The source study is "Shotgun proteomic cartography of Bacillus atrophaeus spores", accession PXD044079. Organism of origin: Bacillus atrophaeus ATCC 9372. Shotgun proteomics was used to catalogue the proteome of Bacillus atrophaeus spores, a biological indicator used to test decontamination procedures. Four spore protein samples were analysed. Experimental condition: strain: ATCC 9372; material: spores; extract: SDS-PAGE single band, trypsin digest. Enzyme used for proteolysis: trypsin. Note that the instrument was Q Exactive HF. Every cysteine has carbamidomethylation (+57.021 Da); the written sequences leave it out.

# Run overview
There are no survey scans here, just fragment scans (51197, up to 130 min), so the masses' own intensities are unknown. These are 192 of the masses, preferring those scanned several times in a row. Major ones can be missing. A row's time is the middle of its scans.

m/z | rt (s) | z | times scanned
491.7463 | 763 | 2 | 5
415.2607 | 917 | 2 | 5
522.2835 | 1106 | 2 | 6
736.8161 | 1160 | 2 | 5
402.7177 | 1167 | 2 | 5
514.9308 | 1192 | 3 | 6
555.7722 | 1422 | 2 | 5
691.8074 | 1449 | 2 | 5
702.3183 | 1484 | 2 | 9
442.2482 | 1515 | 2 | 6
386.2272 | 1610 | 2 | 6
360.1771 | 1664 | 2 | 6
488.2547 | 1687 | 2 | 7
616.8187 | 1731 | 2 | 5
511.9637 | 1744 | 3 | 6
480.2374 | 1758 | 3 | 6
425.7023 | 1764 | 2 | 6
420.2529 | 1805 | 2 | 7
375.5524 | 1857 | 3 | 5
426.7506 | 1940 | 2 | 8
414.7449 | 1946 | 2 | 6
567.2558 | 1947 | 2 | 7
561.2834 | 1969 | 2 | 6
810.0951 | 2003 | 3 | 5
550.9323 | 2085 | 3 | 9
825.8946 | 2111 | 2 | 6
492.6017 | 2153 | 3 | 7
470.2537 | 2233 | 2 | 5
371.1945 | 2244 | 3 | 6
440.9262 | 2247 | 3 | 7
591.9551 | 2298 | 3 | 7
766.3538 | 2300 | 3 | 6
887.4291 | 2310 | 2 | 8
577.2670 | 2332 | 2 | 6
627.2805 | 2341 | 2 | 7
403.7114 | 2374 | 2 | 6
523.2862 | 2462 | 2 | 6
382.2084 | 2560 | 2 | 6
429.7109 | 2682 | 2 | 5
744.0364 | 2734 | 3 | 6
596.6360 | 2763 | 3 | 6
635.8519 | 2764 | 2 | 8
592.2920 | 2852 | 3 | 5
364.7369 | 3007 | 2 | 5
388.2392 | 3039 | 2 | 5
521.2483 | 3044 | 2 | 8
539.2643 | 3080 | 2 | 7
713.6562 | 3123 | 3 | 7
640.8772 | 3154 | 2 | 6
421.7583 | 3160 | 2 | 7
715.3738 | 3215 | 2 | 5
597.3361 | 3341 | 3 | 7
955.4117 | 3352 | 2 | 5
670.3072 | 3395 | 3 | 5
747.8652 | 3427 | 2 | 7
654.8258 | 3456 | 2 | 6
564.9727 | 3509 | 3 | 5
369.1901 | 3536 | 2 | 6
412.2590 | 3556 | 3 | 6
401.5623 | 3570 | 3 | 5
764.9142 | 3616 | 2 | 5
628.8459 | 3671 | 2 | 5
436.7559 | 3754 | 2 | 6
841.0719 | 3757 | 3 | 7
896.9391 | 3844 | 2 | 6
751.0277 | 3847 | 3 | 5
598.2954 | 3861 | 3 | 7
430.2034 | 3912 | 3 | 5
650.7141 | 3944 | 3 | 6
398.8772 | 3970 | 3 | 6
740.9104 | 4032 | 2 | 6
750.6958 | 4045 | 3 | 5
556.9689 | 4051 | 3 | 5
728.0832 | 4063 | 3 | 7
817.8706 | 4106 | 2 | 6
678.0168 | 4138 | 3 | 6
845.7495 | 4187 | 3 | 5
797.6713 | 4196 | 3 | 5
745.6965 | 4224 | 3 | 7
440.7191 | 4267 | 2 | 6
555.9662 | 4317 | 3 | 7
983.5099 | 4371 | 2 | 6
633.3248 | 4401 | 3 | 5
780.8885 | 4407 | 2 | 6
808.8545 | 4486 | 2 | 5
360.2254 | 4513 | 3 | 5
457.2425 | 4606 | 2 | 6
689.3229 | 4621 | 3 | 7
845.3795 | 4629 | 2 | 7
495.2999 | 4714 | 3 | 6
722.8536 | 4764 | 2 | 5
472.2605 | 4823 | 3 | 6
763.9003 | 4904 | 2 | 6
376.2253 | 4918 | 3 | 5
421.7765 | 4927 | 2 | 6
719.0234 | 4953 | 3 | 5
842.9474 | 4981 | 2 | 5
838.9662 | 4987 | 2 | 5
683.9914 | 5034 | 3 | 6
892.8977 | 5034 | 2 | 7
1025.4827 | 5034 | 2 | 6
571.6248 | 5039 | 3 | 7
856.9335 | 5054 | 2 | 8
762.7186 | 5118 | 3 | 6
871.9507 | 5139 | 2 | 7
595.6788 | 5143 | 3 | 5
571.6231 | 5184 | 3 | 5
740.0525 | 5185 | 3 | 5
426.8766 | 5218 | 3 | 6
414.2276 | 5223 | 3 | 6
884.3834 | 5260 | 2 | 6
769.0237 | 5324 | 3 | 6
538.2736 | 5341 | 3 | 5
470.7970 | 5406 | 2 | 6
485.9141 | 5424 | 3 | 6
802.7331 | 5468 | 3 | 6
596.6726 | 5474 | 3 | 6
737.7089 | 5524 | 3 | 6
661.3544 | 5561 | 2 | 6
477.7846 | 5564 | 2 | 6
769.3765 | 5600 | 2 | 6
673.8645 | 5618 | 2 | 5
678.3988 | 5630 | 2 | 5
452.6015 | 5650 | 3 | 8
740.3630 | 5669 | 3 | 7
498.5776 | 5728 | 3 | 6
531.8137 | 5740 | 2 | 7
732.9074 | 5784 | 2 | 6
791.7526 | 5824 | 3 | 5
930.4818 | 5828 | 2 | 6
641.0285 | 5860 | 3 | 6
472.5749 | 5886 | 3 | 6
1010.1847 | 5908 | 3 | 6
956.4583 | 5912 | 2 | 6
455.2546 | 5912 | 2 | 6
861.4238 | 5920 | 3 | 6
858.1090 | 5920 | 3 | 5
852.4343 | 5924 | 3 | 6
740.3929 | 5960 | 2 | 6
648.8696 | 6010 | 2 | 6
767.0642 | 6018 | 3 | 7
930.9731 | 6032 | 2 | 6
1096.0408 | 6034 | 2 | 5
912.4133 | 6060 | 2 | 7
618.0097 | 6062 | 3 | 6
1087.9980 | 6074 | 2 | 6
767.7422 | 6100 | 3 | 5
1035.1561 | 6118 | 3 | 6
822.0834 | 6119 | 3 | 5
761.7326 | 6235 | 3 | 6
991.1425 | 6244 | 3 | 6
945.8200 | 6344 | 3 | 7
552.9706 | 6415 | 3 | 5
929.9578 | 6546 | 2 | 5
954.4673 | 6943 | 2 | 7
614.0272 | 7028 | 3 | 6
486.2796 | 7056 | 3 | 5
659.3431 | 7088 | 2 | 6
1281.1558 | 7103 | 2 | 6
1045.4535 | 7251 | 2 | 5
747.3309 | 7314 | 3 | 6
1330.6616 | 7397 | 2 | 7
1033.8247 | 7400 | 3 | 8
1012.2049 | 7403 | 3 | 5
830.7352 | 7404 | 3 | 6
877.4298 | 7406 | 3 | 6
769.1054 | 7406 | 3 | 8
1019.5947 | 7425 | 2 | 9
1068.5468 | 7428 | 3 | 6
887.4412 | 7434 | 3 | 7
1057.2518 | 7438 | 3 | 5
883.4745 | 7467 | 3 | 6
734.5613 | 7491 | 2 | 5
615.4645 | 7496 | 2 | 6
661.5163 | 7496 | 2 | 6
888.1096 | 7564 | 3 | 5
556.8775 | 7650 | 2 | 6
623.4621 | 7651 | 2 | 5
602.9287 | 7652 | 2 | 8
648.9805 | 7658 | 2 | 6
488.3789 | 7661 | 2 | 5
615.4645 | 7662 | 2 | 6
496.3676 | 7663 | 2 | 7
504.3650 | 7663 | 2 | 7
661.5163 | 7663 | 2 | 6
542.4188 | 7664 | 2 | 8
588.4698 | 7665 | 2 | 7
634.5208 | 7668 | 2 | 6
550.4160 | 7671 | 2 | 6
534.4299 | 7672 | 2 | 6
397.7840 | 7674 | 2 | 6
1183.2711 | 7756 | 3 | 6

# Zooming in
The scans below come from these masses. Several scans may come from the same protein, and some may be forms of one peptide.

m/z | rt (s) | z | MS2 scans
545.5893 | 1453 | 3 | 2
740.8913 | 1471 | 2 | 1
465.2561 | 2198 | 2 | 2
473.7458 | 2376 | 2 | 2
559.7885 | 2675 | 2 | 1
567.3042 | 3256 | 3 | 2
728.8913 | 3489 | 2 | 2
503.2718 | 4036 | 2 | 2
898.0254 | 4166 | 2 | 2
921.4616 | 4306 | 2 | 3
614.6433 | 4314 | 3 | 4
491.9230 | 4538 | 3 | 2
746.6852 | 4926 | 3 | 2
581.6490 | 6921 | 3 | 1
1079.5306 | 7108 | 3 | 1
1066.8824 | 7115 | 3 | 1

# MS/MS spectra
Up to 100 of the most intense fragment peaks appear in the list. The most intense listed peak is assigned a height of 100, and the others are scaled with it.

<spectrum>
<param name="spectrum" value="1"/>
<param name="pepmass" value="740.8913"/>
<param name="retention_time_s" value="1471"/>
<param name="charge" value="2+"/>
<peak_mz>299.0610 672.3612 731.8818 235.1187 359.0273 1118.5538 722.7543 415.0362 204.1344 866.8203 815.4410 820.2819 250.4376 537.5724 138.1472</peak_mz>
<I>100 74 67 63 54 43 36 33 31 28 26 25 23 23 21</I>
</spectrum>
Candidates:
- HPKGQATISEIDGK, 0.90
Ion assignments:
204.1344,y2+
1118.5538,y11+
672.3612,y13++
235.1187,b2+
815.4410,b8-H2O+
731.8818,parent-H2O++

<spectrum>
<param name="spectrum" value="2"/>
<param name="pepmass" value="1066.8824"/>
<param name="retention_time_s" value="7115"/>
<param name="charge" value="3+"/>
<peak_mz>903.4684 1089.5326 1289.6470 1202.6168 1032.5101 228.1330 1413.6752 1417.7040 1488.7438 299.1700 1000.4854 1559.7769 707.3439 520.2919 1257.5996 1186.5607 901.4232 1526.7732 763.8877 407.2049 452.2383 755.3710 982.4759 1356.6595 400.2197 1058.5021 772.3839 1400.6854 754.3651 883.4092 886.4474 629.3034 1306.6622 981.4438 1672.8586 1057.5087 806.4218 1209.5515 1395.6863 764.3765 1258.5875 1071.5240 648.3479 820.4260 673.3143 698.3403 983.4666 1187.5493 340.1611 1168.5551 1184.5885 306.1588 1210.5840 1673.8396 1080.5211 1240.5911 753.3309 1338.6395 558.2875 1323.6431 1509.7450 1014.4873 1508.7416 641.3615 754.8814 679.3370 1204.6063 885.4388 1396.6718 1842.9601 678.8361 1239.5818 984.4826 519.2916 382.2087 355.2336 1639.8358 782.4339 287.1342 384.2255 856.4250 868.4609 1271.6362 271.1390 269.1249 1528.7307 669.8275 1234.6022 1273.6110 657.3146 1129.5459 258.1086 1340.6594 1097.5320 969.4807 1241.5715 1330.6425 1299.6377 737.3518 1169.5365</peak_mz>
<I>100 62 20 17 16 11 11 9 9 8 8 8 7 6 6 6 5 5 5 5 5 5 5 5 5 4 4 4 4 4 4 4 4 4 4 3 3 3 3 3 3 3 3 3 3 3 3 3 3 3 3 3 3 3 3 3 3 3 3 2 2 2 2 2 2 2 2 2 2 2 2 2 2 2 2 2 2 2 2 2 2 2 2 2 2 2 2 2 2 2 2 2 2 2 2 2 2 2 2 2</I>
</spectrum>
Candidates:
- NLATGTDVEVGEAVGIIAAQSIGEPGTQLTMR, 0.99
Ion assignments:
306.1588,y2+
407.2049,y3+
520.2919,y4+
648.3479,y5+
806.4218,y7+
903.4684,y8+
452.2383,y8++
1032.5101,y9+
1089.5326,y10+
1202.6168,y11+
1289.6470,y12+
1417.7040,y13+
1488.7438,y14+
1559.7769,y15+
1672.8586,y16+
1842.9601,y18+
228.1330,b2+
299.1700,b3+
400.2197,b4+
558.2875,b6+
673.3143,b7+
772.3839,b8+
901.4232,b9+
1000.4854,b10+
1057.5087,b11+
1186.5607,b12+
1257.5996,b13+
1356.6595,b14+
1413.6752,b15+
1526.7732,b16+
1639.8358,b17+
886.4474,y8-NH3+
1014.4873,y9-H2O+
1071.5240,y10-H2O+
1271.6362,y12-H2O+
1400.6854,y13-NH3+
382.2087,b4-H2O+
754.3651,b8-H2O+
883.4092,b9-H2O+
982.4759,b10-H2O+
983.4666,b10-NH3+
1168.5551,b12-H2O+
1169.5365,b12-NH3+
1239.5818,b13-H2O+
1338.6395,b14-H2O+
1395.6863,b15-H2O+
1396.6718,b15-NH3+
1508.7416,b16-H2O+
1509.7450,b16-NH3+
258.1086,internal GEA
269.1249,internal AQS-H2O
271.1390,internal AAQ
287.1342,internal AQS
355.2336,internal GIIA
384.2255,internal IAAQ
1240.5911,b13-H2O+ 13C

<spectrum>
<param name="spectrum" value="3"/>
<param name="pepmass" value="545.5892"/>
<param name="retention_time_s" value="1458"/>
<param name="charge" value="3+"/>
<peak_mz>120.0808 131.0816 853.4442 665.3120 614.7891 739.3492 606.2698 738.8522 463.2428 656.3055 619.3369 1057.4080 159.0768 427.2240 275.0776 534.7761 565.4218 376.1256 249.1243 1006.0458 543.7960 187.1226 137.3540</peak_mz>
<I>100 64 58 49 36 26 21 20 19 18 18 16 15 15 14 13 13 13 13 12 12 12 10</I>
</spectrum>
Candidates:
- SAFTCNTPHGVCKR, 0.99
Ion assignments:
463.2428,y3+
619.3369,y5+
853.4442,y7+
427.2240,y7++
534.7761,y9++
614.7891,y10++
665.3120,y11++
738.8522,y12++
159.0768,b2+
606.2698,y10-NH3++
656.3055,y11-H2O++
131.0816,a2+
249.1243,internal FT
120.0808,imm F
739.3492,y12++ 13C

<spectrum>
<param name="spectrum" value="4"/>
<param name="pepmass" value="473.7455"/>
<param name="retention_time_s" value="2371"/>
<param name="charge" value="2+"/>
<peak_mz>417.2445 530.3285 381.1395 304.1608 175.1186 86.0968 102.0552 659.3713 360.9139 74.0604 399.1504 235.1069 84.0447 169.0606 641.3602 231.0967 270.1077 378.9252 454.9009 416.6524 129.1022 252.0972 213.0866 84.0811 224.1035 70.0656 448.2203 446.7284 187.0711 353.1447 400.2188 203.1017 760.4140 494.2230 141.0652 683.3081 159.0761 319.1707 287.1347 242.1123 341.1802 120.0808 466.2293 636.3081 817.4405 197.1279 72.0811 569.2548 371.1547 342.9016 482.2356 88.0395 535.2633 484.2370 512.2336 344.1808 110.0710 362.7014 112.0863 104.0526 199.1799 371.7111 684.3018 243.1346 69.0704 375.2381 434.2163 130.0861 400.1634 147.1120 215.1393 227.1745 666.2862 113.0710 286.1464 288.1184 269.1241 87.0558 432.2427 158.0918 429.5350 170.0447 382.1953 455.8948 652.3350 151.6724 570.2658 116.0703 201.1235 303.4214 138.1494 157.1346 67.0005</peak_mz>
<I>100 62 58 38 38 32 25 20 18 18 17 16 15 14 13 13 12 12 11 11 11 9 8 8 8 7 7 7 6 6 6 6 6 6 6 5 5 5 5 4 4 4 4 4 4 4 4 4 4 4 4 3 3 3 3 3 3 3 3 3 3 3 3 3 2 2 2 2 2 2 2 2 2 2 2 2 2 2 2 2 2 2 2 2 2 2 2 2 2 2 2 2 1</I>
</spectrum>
Candidates:
- EGTEIIER, 0.99
Ion assignments:
175.1186,y1+
304.1608,y2+
417.2445,y3+
530.3285,y4+
659.3713,y5+
760.4140,y6+
817.4405,y7+
187.0711,b2+
288.1184,b3+
158.0918,y1-NH3+
287.1347,y2-NH3+
400.2188,y3-NH3+
641.3602,y5-H2O+
371.7111,y6-H2O++
169.0606,b2-H2O+
270.1077,b3-H2O+
399.1504,b4-H2O+
512.2336,b5-H2O+
102.0552,a1+
159.0761,a2+
199.1799,internal II-CO
203.1017,internal TE-CO
213.0866,internal TE-H2O
215.1393,internal EI-CO
227.1745,internal II
231.0967,internal TE
243.1346,internal EI
344.1808,internal TEI
74.0604,imm T
84.0447,imm E-H2O
86.0968,imm L/I
112.0863,imm R-NH3

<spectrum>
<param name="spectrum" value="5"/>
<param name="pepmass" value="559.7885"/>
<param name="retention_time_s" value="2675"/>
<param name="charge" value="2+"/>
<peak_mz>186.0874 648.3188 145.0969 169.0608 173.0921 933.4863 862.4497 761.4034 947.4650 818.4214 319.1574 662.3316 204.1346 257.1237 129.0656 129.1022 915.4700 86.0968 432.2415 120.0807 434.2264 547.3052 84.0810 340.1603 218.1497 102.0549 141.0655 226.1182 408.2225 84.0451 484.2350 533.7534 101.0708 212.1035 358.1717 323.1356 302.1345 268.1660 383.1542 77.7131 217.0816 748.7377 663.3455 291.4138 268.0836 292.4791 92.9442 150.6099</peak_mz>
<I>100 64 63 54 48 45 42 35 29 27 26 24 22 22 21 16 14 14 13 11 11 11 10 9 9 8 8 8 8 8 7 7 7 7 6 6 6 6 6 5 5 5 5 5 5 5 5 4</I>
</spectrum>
Candidates:
- GQATISEIDGK, 0.99
Ion assignments:
204.1346,y2+
319.1574,y3+
432.2415,y4+
648.3188,y6+
761.4034,y7+
862.4497,y8+
933.4863,y9+
186.0874,b2+
257.1237,b3+
358.1717,b4+
129.1022,y1-H2O+
302.1345,y3-NH3+
915.4700,y9-H2O+
169.0608,b2-NH3+
340.1603,b4-H2O+
217.0816,internal SE
84.0451,imm E-H2O
84.0810,imm K-NH3
86.0968,imm L/I
101.0708,imm Q
102.0549,imm E
Likely co-fragmented peptide: TAEGVDLSEAK (2+), giving b2+ 173.0921, y2+ 218.1497, y4+ 434.2264, y5+ 547.3052, y6+ 662.3316, y8+ 818.4214, y9+ 947.4650

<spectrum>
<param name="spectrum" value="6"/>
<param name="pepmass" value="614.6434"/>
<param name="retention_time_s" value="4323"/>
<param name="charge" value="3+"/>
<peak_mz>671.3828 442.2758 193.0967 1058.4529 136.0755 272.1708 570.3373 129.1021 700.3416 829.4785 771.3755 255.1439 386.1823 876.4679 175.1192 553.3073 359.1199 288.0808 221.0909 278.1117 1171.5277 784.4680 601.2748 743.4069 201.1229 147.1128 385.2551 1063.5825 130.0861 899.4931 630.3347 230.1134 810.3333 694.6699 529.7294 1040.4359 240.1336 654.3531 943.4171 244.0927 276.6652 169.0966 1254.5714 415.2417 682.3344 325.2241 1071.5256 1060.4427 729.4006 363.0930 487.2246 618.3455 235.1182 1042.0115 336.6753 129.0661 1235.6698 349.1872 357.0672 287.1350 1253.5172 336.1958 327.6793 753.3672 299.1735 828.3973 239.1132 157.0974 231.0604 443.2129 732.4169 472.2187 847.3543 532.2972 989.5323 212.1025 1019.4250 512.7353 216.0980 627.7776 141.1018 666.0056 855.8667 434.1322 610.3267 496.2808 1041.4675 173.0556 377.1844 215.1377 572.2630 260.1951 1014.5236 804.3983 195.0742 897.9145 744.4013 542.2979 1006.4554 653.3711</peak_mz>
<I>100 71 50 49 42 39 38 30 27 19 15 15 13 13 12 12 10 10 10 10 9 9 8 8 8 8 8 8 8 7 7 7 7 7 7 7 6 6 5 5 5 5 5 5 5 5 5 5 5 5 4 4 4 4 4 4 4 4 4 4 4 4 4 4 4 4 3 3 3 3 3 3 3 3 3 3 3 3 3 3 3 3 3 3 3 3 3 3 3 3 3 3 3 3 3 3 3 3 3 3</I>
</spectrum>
Candidates:
- TFHTGGVAGDDITQGLPR, 0.99
Ion assignments:
175.1192,y1+
272.1708,y2+
385.2551,y3+
442.2758,y4+
570.3373,y5+
671.3828,y6+
336.1958,y6++
784.4680,y7+
899.4931,y8+
1014.5236,y9+
386.1823,b3+
487.2246,b4+
601.2748,b6+
700.3416,b7+
771.3755,b8+
828.3973,b9+
943.4171,b10+
472.2187,b10++
1058.4529,b11+
529.7294,b11++
1171.5277,b12+
255.1439,y2-NH3+
553.3073,y5-NH3+
653.3711,y6-H2O+
654.3531,y6-NH3+
327.6793,y6-NH3++
682.3344,b7-H2O+
753.3672,b8-H2O+
377.1844,b8-H2O++
1040.4359,b11-H2O+
1254.5714,b13-H2O+
129.0661,internal AG
129.1021,internal GV-CO
157.0974,internal GV
173.0556,internal GD
212.1025,internal TQ-H2O
215.1377,internal IT
216.0980,internal TGG
230.1134,internal TQ
231.0604,internal DD
239.1132,internal HT
244.0927,internal AGD
287.1350,internal TQG
288.0808,internal GDD
299.1735,internal QGL
359.1199,internal AGDD

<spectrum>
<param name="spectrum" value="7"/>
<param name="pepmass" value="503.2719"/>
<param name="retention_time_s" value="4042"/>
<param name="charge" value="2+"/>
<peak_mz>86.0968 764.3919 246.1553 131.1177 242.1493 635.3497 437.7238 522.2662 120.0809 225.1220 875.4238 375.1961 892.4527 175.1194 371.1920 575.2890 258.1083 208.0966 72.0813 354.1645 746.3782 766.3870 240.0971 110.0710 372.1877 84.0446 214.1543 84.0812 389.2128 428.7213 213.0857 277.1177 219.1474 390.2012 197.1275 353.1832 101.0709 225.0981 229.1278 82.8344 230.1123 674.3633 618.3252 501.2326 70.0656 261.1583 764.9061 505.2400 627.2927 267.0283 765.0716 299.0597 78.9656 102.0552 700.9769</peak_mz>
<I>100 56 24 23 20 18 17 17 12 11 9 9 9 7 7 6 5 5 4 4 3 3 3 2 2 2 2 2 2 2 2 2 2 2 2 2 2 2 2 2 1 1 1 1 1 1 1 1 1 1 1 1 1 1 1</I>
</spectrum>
Candidates:
- IQELFEAR, 0.99
Ion assignments:
175.1194,y1+
246.1553,y2+
375.1961,y3+
522.2662,y4+
635.3497,y5+
764.3919,y6+
892.4527,y7+
242.1493,b2+
371.1920,b3+
229.1278,y2-NH3+
505.2400,y4-NH3+
618.3252,y5-NH3+
746.3782,y6-H2O+
875.4238,y7-NH3+
437.7238,y7-H2O++
225.1220,b2-NH3+
353.1832,b3-H2O+
354.1645,b3-NH3+
214.1543,a2+
230.1123,internal QE-CO
240.0971,internal QE-H2O
258.1083,internal QE
261.1583,internal LF
277.1177,internal FE
390.2012,internal ELF
84.0446,imm E-H2O
86.0968,imm L/I
101.0709,imm Q
102.0552,imm E
120.0809,imm F

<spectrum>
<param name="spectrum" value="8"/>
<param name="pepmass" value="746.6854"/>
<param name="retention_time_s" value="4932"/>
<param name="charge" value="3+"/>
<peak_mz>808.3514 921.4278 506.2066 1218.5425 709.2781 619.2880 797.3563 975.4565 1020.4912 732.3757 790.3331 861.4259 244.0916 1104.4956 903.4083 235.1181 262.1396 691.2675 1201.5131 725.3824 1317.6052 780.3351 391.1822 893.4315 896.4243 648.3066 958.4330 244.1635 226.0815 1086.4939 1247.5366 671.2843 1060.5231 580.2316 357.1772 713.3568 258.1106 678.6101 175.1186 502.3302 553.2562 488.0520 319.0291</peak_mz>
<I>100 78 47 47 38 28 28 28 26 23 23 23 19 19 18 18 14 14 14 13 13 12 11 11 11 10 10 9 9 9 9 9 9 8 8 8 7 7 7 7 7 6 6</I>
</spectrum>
Candidates:
- HPETDEVLVNENELIDEDK, 0.99
Ion assignments:
262.1396,y2+
391.1822,y3+
506.2066,y4+
619.2880,y5+
732.3757,y6+
861.4259,y7+
975.4565,y8+
1104.4956,y9+
1218.5425,y10+
1317.6052,y11+
235.1181,b2+
580.2316,b5+
709.2781,b6+
808.3514,b7+
921.4278,b8+
1020.4912,b9+
958.4330,y8-NH3+
1086.4939,y9-H2O+
1201.5131,y10-NH3+
691.2675,b6-H2O+
790.3331,b7-H2O+
903.4083,b8-H2O+
893.4315,a8+
226.0815,internal NE-H2O
244.0916,internal NE
357.1772,internal NEL
671.2843,internal PETDEV

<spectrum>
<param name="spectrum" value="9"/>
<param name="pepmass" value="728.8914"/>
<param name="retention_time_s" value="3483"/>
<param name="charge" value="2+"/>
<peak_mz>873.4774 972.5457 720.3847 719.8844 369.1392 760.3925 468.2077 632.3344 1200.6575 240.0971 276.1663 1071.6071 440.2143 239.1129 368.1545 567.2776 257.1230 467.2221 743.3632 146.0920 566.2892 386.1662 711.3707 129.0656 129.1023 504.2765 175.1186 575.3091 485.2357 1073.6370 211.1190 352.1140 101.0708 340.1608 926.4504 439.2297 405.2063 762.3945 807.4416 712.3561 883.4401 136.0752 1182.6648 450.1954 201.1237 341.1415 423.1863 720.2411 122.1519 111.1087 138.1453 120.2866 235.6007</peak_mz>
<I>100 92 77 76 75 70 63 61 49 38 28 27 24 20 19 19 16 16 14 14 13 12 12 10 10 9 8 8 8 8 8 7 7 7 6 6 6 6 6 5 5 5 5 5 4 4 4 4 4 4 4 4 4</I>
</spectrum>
Candidates:
- QQEVVIQGAVETR, 0.99
Ion assignments:
175.1186,y1+
276.1663,y2+
405.2063,y3+
504.2765,y4+
575.3091,y5+
632.3344,y6+
760.3925,y7+
873.4774,y8+
972.5457,y9+
1071.6071,y10+
1200.6575,y11+
257.1230,b2+
386.1662,b3+
485.2357,b4+
743.3632,y7-NH3+
239.1129,b2-H2O+
240.0971,b2-NH3+
368.1545,b3-H2O+
369.1392,b3-NH3+
467.2221,b4-H2O+
468.2077,b4-NH3+
566.2892,b5-H2O+
567.2776,b5-NH3+
807.4416,b7-H2O+
101.0708,a1+
719.8844,parent-H2O++
129.0656,internal GA
720.3847,parent-H2O++ 13C

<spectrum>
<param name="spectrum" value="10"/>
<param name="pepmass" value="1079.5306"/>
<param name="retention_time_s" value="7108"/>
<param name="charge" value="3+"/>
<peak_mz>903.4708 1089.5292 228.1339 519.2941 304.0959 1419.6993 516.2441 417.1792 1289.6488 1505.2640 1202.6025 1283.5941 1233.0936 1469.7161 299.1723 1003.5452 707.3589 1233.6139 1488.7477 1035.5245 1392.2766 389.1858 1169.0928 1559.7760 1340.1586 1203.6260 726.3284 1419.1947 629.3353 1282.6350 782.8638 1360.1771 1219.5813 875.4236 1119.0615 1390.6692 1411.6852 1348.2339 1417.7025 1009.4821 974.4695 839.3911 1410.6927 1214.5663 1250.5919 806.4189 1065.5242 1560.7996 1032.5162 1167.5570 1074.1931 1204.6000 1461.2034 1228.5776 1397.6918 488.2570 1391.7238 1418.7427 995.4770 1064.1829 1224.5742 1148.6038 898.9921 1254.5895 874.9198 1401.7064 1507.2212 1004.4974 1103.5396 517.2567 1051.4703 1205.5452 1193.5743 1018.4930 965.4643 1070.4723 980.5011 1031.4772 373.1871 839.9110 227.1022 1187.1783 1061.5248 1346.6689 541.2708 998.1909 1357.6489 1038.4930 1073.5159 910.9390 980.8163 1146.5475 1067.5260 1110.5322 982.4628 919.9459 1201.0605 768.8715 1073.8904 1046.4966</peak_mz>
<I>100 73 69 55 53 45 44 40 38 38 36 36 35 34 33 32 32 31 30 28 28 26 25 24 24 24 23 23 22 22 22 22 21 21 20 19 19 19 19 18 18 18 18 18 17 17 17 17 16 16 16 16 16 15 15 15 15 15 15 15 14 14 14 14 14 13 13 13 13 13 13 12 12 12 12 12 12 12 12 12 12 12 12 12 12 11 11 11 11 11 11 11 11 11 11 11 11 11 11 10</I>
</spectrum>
Compared with scan 2, this peptide measures about 37.94 Da heavier. Recurring here: scan 2's y8+, y9+, y10+, y11+, y12+, y13+, y14+ and y15+.
Candidates:
- NLATGTDVEVGEAVGIIAAQSIGEPGTQLTMR and a calcium ion in place of two protons (+37.947 Da), position not fixed by the fragments, 0.90
Ion assignments:
806.4189,y7+
903.4708,y8+
1032.5162,y9+
1089.5292,y10+
1202.6025,y11+
1289.6488,y12+
1417.7025,y13+
1488.7477,y14+
1559.7760,y15+
1119.0615,y22++
1233.0936,y24++
1282.6350,y25++
1340.1586,y26++
1390.6692,y27++
1419.1947,y28++
1469.7161,y29++
228.1339,b2+
299.1723,b3+
1110.5322,y22-NH3++
1224.5742,y24-NH3++
1410.6927,y28-NH3++
1461.2034,y29-NH3++
541.2708,b6-NH3+
1073.5159,parent-H2O+++
1419.6993,y28++ 13C

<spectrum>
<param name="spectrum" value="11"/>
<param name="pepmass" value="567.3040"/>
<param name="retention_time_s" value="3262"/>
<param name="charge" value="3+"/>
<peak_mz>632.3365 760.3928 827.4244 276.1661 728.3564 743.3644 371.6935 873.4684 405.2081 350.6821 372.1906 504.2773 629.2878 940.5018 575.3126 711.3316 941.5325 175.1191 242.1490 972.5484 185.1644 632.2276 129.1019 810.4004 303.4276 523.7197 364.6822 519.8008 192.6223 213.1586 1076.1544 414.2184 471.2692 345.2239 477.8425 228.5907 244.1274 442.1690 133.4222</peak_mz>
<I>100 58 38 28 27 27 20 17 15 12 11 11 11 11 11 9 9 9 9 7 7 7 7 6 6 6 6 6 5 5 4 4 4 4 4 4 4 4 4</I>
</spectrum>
Relative to scan 9, the neutral mass is about 243.12 Da heavier. Shared peaks include scan 9's y2+, y3+, y4+, y5+, y6+, y7+, y8+ and y9+. Shifted by that mass: scan 9's b3+ to 629.2878 (b5+ here), b4+ to 728.3564 (b6+ here).
Candidates:
- DKQQEVVIQGAVETR, 0.99
Ion assignments:
175.1191,y1+
276.1661,y2+
405.2081,y3+
504.2773,y4+
575.3126,y5+
632.3365,y6+
760.3928,y7+
873.4684,y8+
972.5484,y9+
244.1274,b2+
372.1906,b3+
629.2878,b5+
728.3564,b6+
364.6822,b6++
827.4244,b7+
414.2184,b7++
940.5018,b8+
743.3644,y7-NH3+
371.6935,y7-H2O++
711.3316,b6-NH3+
810.4004,b7-NH3+
185.1644,internal VI-CO
213.1586,internal VI
242.1490,internal IQ

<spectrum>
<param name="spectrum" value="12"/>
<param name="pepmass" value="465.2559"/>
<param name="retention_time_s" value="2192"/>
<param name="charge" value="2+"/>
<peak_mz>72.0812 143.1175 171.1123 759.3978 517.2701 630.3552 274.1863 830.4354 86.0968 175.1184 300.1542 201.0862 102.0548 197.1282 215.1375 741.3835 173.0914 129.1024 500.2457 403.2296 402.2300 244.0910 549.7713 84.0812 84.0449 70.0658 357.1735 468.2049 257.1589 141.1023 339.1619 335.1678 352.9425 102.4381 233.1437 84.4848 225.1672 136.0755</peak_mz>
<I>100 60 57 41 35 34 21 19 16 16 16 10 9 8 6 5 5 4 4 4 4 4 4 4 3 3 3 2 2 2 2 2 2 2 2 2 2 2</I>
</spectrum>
Candidates:
- VAEINEVR, 0.99
Ion assignments:
175.1184,y1+
274.1863,y2+
403.2296,y3+
517.2701,y4+
630.3552,y5+
759.3978,y6+
830.4354,y7+
171.1123,b2+
300.1542,b3+
257.1589,y2-NH3+
500.2457,y4-NH3+
741.3835,y6-H2O+
143.1175,a2+
173.0914,internal AE-CO
201.0862,internal AE
244.0910,internal NE
357.1735,internal EIN
72.0812,imm V
84.0449,imm E-H2O
86.0968,imm L/I
102.0548,imm E

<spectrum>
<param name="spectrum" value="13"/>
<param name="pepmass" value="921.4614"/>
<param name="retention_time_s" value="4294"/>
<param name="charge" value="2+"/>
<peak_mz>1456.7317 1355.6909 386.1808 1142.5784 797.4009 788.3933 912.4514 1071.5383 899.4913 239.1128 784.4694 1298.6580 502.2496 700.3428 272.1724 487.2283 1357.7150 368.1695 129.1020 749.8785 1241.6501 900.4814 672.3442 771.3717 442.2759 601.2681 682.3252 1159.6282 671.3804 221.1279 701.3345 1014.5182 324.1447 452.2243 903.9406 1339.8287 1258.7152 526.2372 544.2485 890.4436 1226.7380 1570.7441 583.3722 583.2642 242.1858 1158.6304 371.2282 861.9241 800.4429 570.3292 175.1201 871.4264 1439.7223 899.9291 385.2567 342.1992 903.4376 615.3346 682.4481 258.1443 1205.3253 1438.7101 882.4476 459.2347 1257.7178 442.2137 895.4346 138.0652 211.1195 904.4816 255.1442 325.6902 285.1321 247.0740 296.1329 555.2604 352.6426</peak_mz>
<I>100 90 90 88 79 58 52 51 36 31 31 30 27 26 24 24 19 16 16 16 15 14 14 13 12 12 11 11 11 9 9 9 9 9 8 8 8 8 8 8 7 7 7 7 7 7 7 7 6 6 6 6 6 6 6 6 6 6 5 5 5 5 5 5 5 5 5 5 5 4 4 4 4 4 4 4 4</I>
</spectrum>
The same neutral mass as scan 6, at another charge and at about the same time. The peaks in common include scan 6's y2+, y3+, y4+, y5+, y6+, y7+, y8+ and y9+.
Candidates:
- TFHTGGVAGDDITQGLPR, 0.99
Ion assignments:
175.1201,y1+
272.1724,y2+
385.2567,y3+
442.2759,y4+
570.3292,y5+
671.3804,y6+
784.4694,y7+
899.4913,y8+
1014.5182,y9+
1071.5383,y10+
1142.5784,y11+
1241.6501,y12+
1298.6580,y13+
1355.6909,y14+
1456.7317,y15+
797.4009,y16++
386.1808,b3+
487.2283,b4+
544.2485,b5+
601.2681,b6+
700.3428,b7+
771.3717,b8+
1570.7441,b16+
255.1442,y2-NH3+
1438.7101,y15-H2O+
1439.7223,y15-NH3+
788.3933,y16-H2O++
861.9241,y17-H2O++
368.1695,b3-H2O+
526.2372,b5-H2O+
583.2642,b6-H2O+
682.3252,b7-H2O+
221.1279,a2+
459.2347,a4+
672.3442,a7+
912.4514,parent-H2O++
211.1195,internal HT-CO
239.1128,internal HT
285.1321,internal FH
296.1329,internal HTG

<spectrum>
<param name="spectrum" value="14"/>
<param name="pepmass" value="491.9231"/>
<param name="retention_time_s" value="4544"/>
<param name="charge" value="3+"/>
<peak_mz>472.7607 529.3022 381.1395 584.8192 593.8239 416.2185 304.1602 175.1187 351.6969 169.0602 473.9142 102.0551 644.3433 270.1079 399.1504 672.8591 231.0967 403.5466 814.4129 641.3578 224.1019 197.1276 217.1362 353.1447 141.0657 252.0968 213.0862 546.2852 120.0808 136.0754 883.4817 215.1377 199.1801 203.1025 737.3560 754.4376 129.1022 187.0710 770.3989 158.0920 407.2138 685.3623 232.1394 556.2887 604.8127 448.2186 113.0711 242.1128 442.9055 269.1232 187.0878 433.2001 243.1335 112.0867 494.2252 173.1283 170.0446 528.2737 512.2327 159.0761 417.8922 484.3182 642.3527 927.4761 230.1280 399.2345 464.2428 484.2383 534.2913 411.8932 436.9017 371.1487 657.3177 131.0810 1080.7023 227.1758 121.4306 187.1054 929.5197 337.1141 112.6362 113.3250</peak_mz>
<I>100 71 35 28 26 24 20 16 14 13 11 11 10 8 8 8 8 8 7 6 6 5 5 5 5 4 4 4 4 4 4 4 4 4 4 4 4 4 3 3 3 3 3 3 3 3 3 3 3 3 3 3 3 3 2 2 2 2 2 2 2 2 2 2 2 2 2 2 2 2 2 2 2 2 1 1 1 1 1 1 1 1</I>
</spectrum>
Relative to scan 4, the neutral mass is about 527.27 Da heavier. The peaks in common include that scan's b2+, y1+ and y2+.
Candidates:
- EGTEIIERLEER, 0.99
Ion assignments:
175.1187,y1+
304.1602,y2+
433.2001,y3+
546.2852,y4+
351.6969,y5++
416.2185,y6++
472.7607,y7++
529.3022,y8++
593.8239,y9++
644.3433,y10++
672.8591,y11++
187.0710,b2+
158.0920,y1-NH3+
528.2737,y4-H2O+
685.3623,y5-NH3+
407.2138,y6-H2O++
464.2428,y7-NH3++
584.8192,y9-H2O++
169.0602,b2-H2O+
270.1079,b3-H2O+
399.1504,b4-H2O+
512.2327,b5-H2O+
102.0551,a1+
159.0761,a2+
199.1801,internal II-CO
203.1025,internal TE-CO
213.0862,internal TE-H2O
215.1377,internal EI-CO
227.1758,internal II
231.0967,internal TE
243.1335,internal EI
399.2345,internal IER
112.0867,imm R-NH3

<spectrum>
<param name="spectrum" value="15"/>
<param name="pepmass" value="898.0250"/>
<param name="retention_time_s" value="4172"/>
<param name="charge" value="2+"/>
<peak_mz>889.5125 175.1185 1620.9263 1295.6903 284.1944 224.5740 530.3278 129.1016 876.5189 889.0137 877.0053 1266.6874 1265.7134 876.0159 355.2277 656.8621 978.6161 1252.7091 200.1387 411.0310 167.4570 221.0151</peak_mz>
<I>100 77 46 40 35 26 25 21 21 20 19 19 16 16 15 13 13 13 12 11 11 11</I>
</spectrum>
Candidates:
- GILAKPLREGTEIIER, 0.90
Ion assignments:
175.1185,y1+
530.3278,y4+
656.8621,y11++
284.1944,b3+
355.2277,b4+
978.6161,b9+
1265.7134,b12+
1620.9263,b15+
1295.6903,y11-NH3+
889.0137,parent-H2O++
889.5125,parent-NH3++
200.1387,internal AK

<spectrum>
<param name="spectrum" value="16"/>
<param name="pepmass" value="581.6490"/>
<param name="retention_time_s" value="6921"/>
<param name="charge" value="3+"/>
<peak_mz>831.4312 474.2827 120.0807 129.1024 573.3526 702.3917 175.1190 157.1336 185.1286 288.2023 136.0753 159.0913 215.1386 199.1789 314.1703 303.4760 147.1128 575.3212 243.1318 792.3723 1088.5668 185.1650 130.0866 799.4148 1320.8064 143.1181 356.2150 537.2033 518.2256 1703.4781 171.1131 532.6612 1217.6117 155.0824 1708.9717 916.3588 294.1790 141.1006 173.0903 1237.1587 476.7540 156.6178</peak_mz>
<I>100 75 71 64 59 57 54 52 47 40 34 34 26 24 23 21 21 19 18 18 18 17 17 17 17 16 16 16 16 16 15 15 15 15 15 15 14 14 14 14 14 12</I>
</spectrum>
Candidates:
- ALEIVESGIEEVWIR, 0.99
Ion assignments:
175.1190,y1+
288.2023,y2+
474.2827,y3+
573.3526,y4+
702.3917,y5+
831.4312,y6+
1088.5668,y9+
1217.6117,y10+
185.1286,b2+
314.1703,b3+
799.4148,b8+
157.1336,a2+
143.1181,internal GI-CO
171.1131,internal GI
215.1386,internal LE-CO
243.1318,internal LE
356.2150,internal LEI
159.0913,imm W

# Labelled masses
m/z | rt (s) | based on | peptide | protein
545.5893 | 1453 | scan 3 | SAFTCNTPHGVCKR | rpoC
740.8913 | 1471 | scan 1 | HPKGQATISEIDGK | rpoC
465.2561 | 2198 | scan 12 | VAEINEVR | rpoC
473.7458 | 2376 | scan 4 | EGTEIIER | rpoC
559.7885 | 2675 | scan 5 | GQATISEIDGK | rpoC
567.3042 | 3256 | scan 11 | DKQQEVVIQGAVETR | rpoC
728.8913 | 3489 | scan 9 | QQEVVIQGAVETR | rpoC
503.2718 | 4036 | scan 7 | IQELFEAR | rpoC
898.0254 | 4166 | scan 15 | GILAKPLREGTEIIER | rpoC
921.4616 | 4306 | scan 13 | TFHTGGVAGDDITQGLPR | rpoC
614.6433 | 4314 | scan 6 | TFHTGGVAGDDITQGLPR | rpoC
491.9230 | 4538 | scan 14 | EGTEIIERLEER | rpoC
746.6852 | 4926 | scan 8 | HPETDEVLVNENELIDEDK | rpoC
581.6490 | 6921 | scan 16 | ALEIVESGIEEVWIR | rpoC
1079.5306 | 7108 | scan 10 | NLATGTDVEVGEAVGIIAAQSIGEPGTQLTMR + a calcium ion in place of two protons (+37.947 Da) (site open) | rpoC
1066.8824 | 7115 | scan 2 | NLATGTDVEVGEAVGIIAAQSIGEPGTQLTMR | rpoC

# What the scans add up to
- Scans 1, 2, 3, 4, 5, 6, 7, 8, 9, 10, 11, 12, 13, 14, 15 and 16: 14 peptides of DNA-directed RNA polymerase subunit beta' (rpoC, A0ABM5M3F4). These scans cover residues 823-842, 854-901 and 906-1000 of its 1199 residues.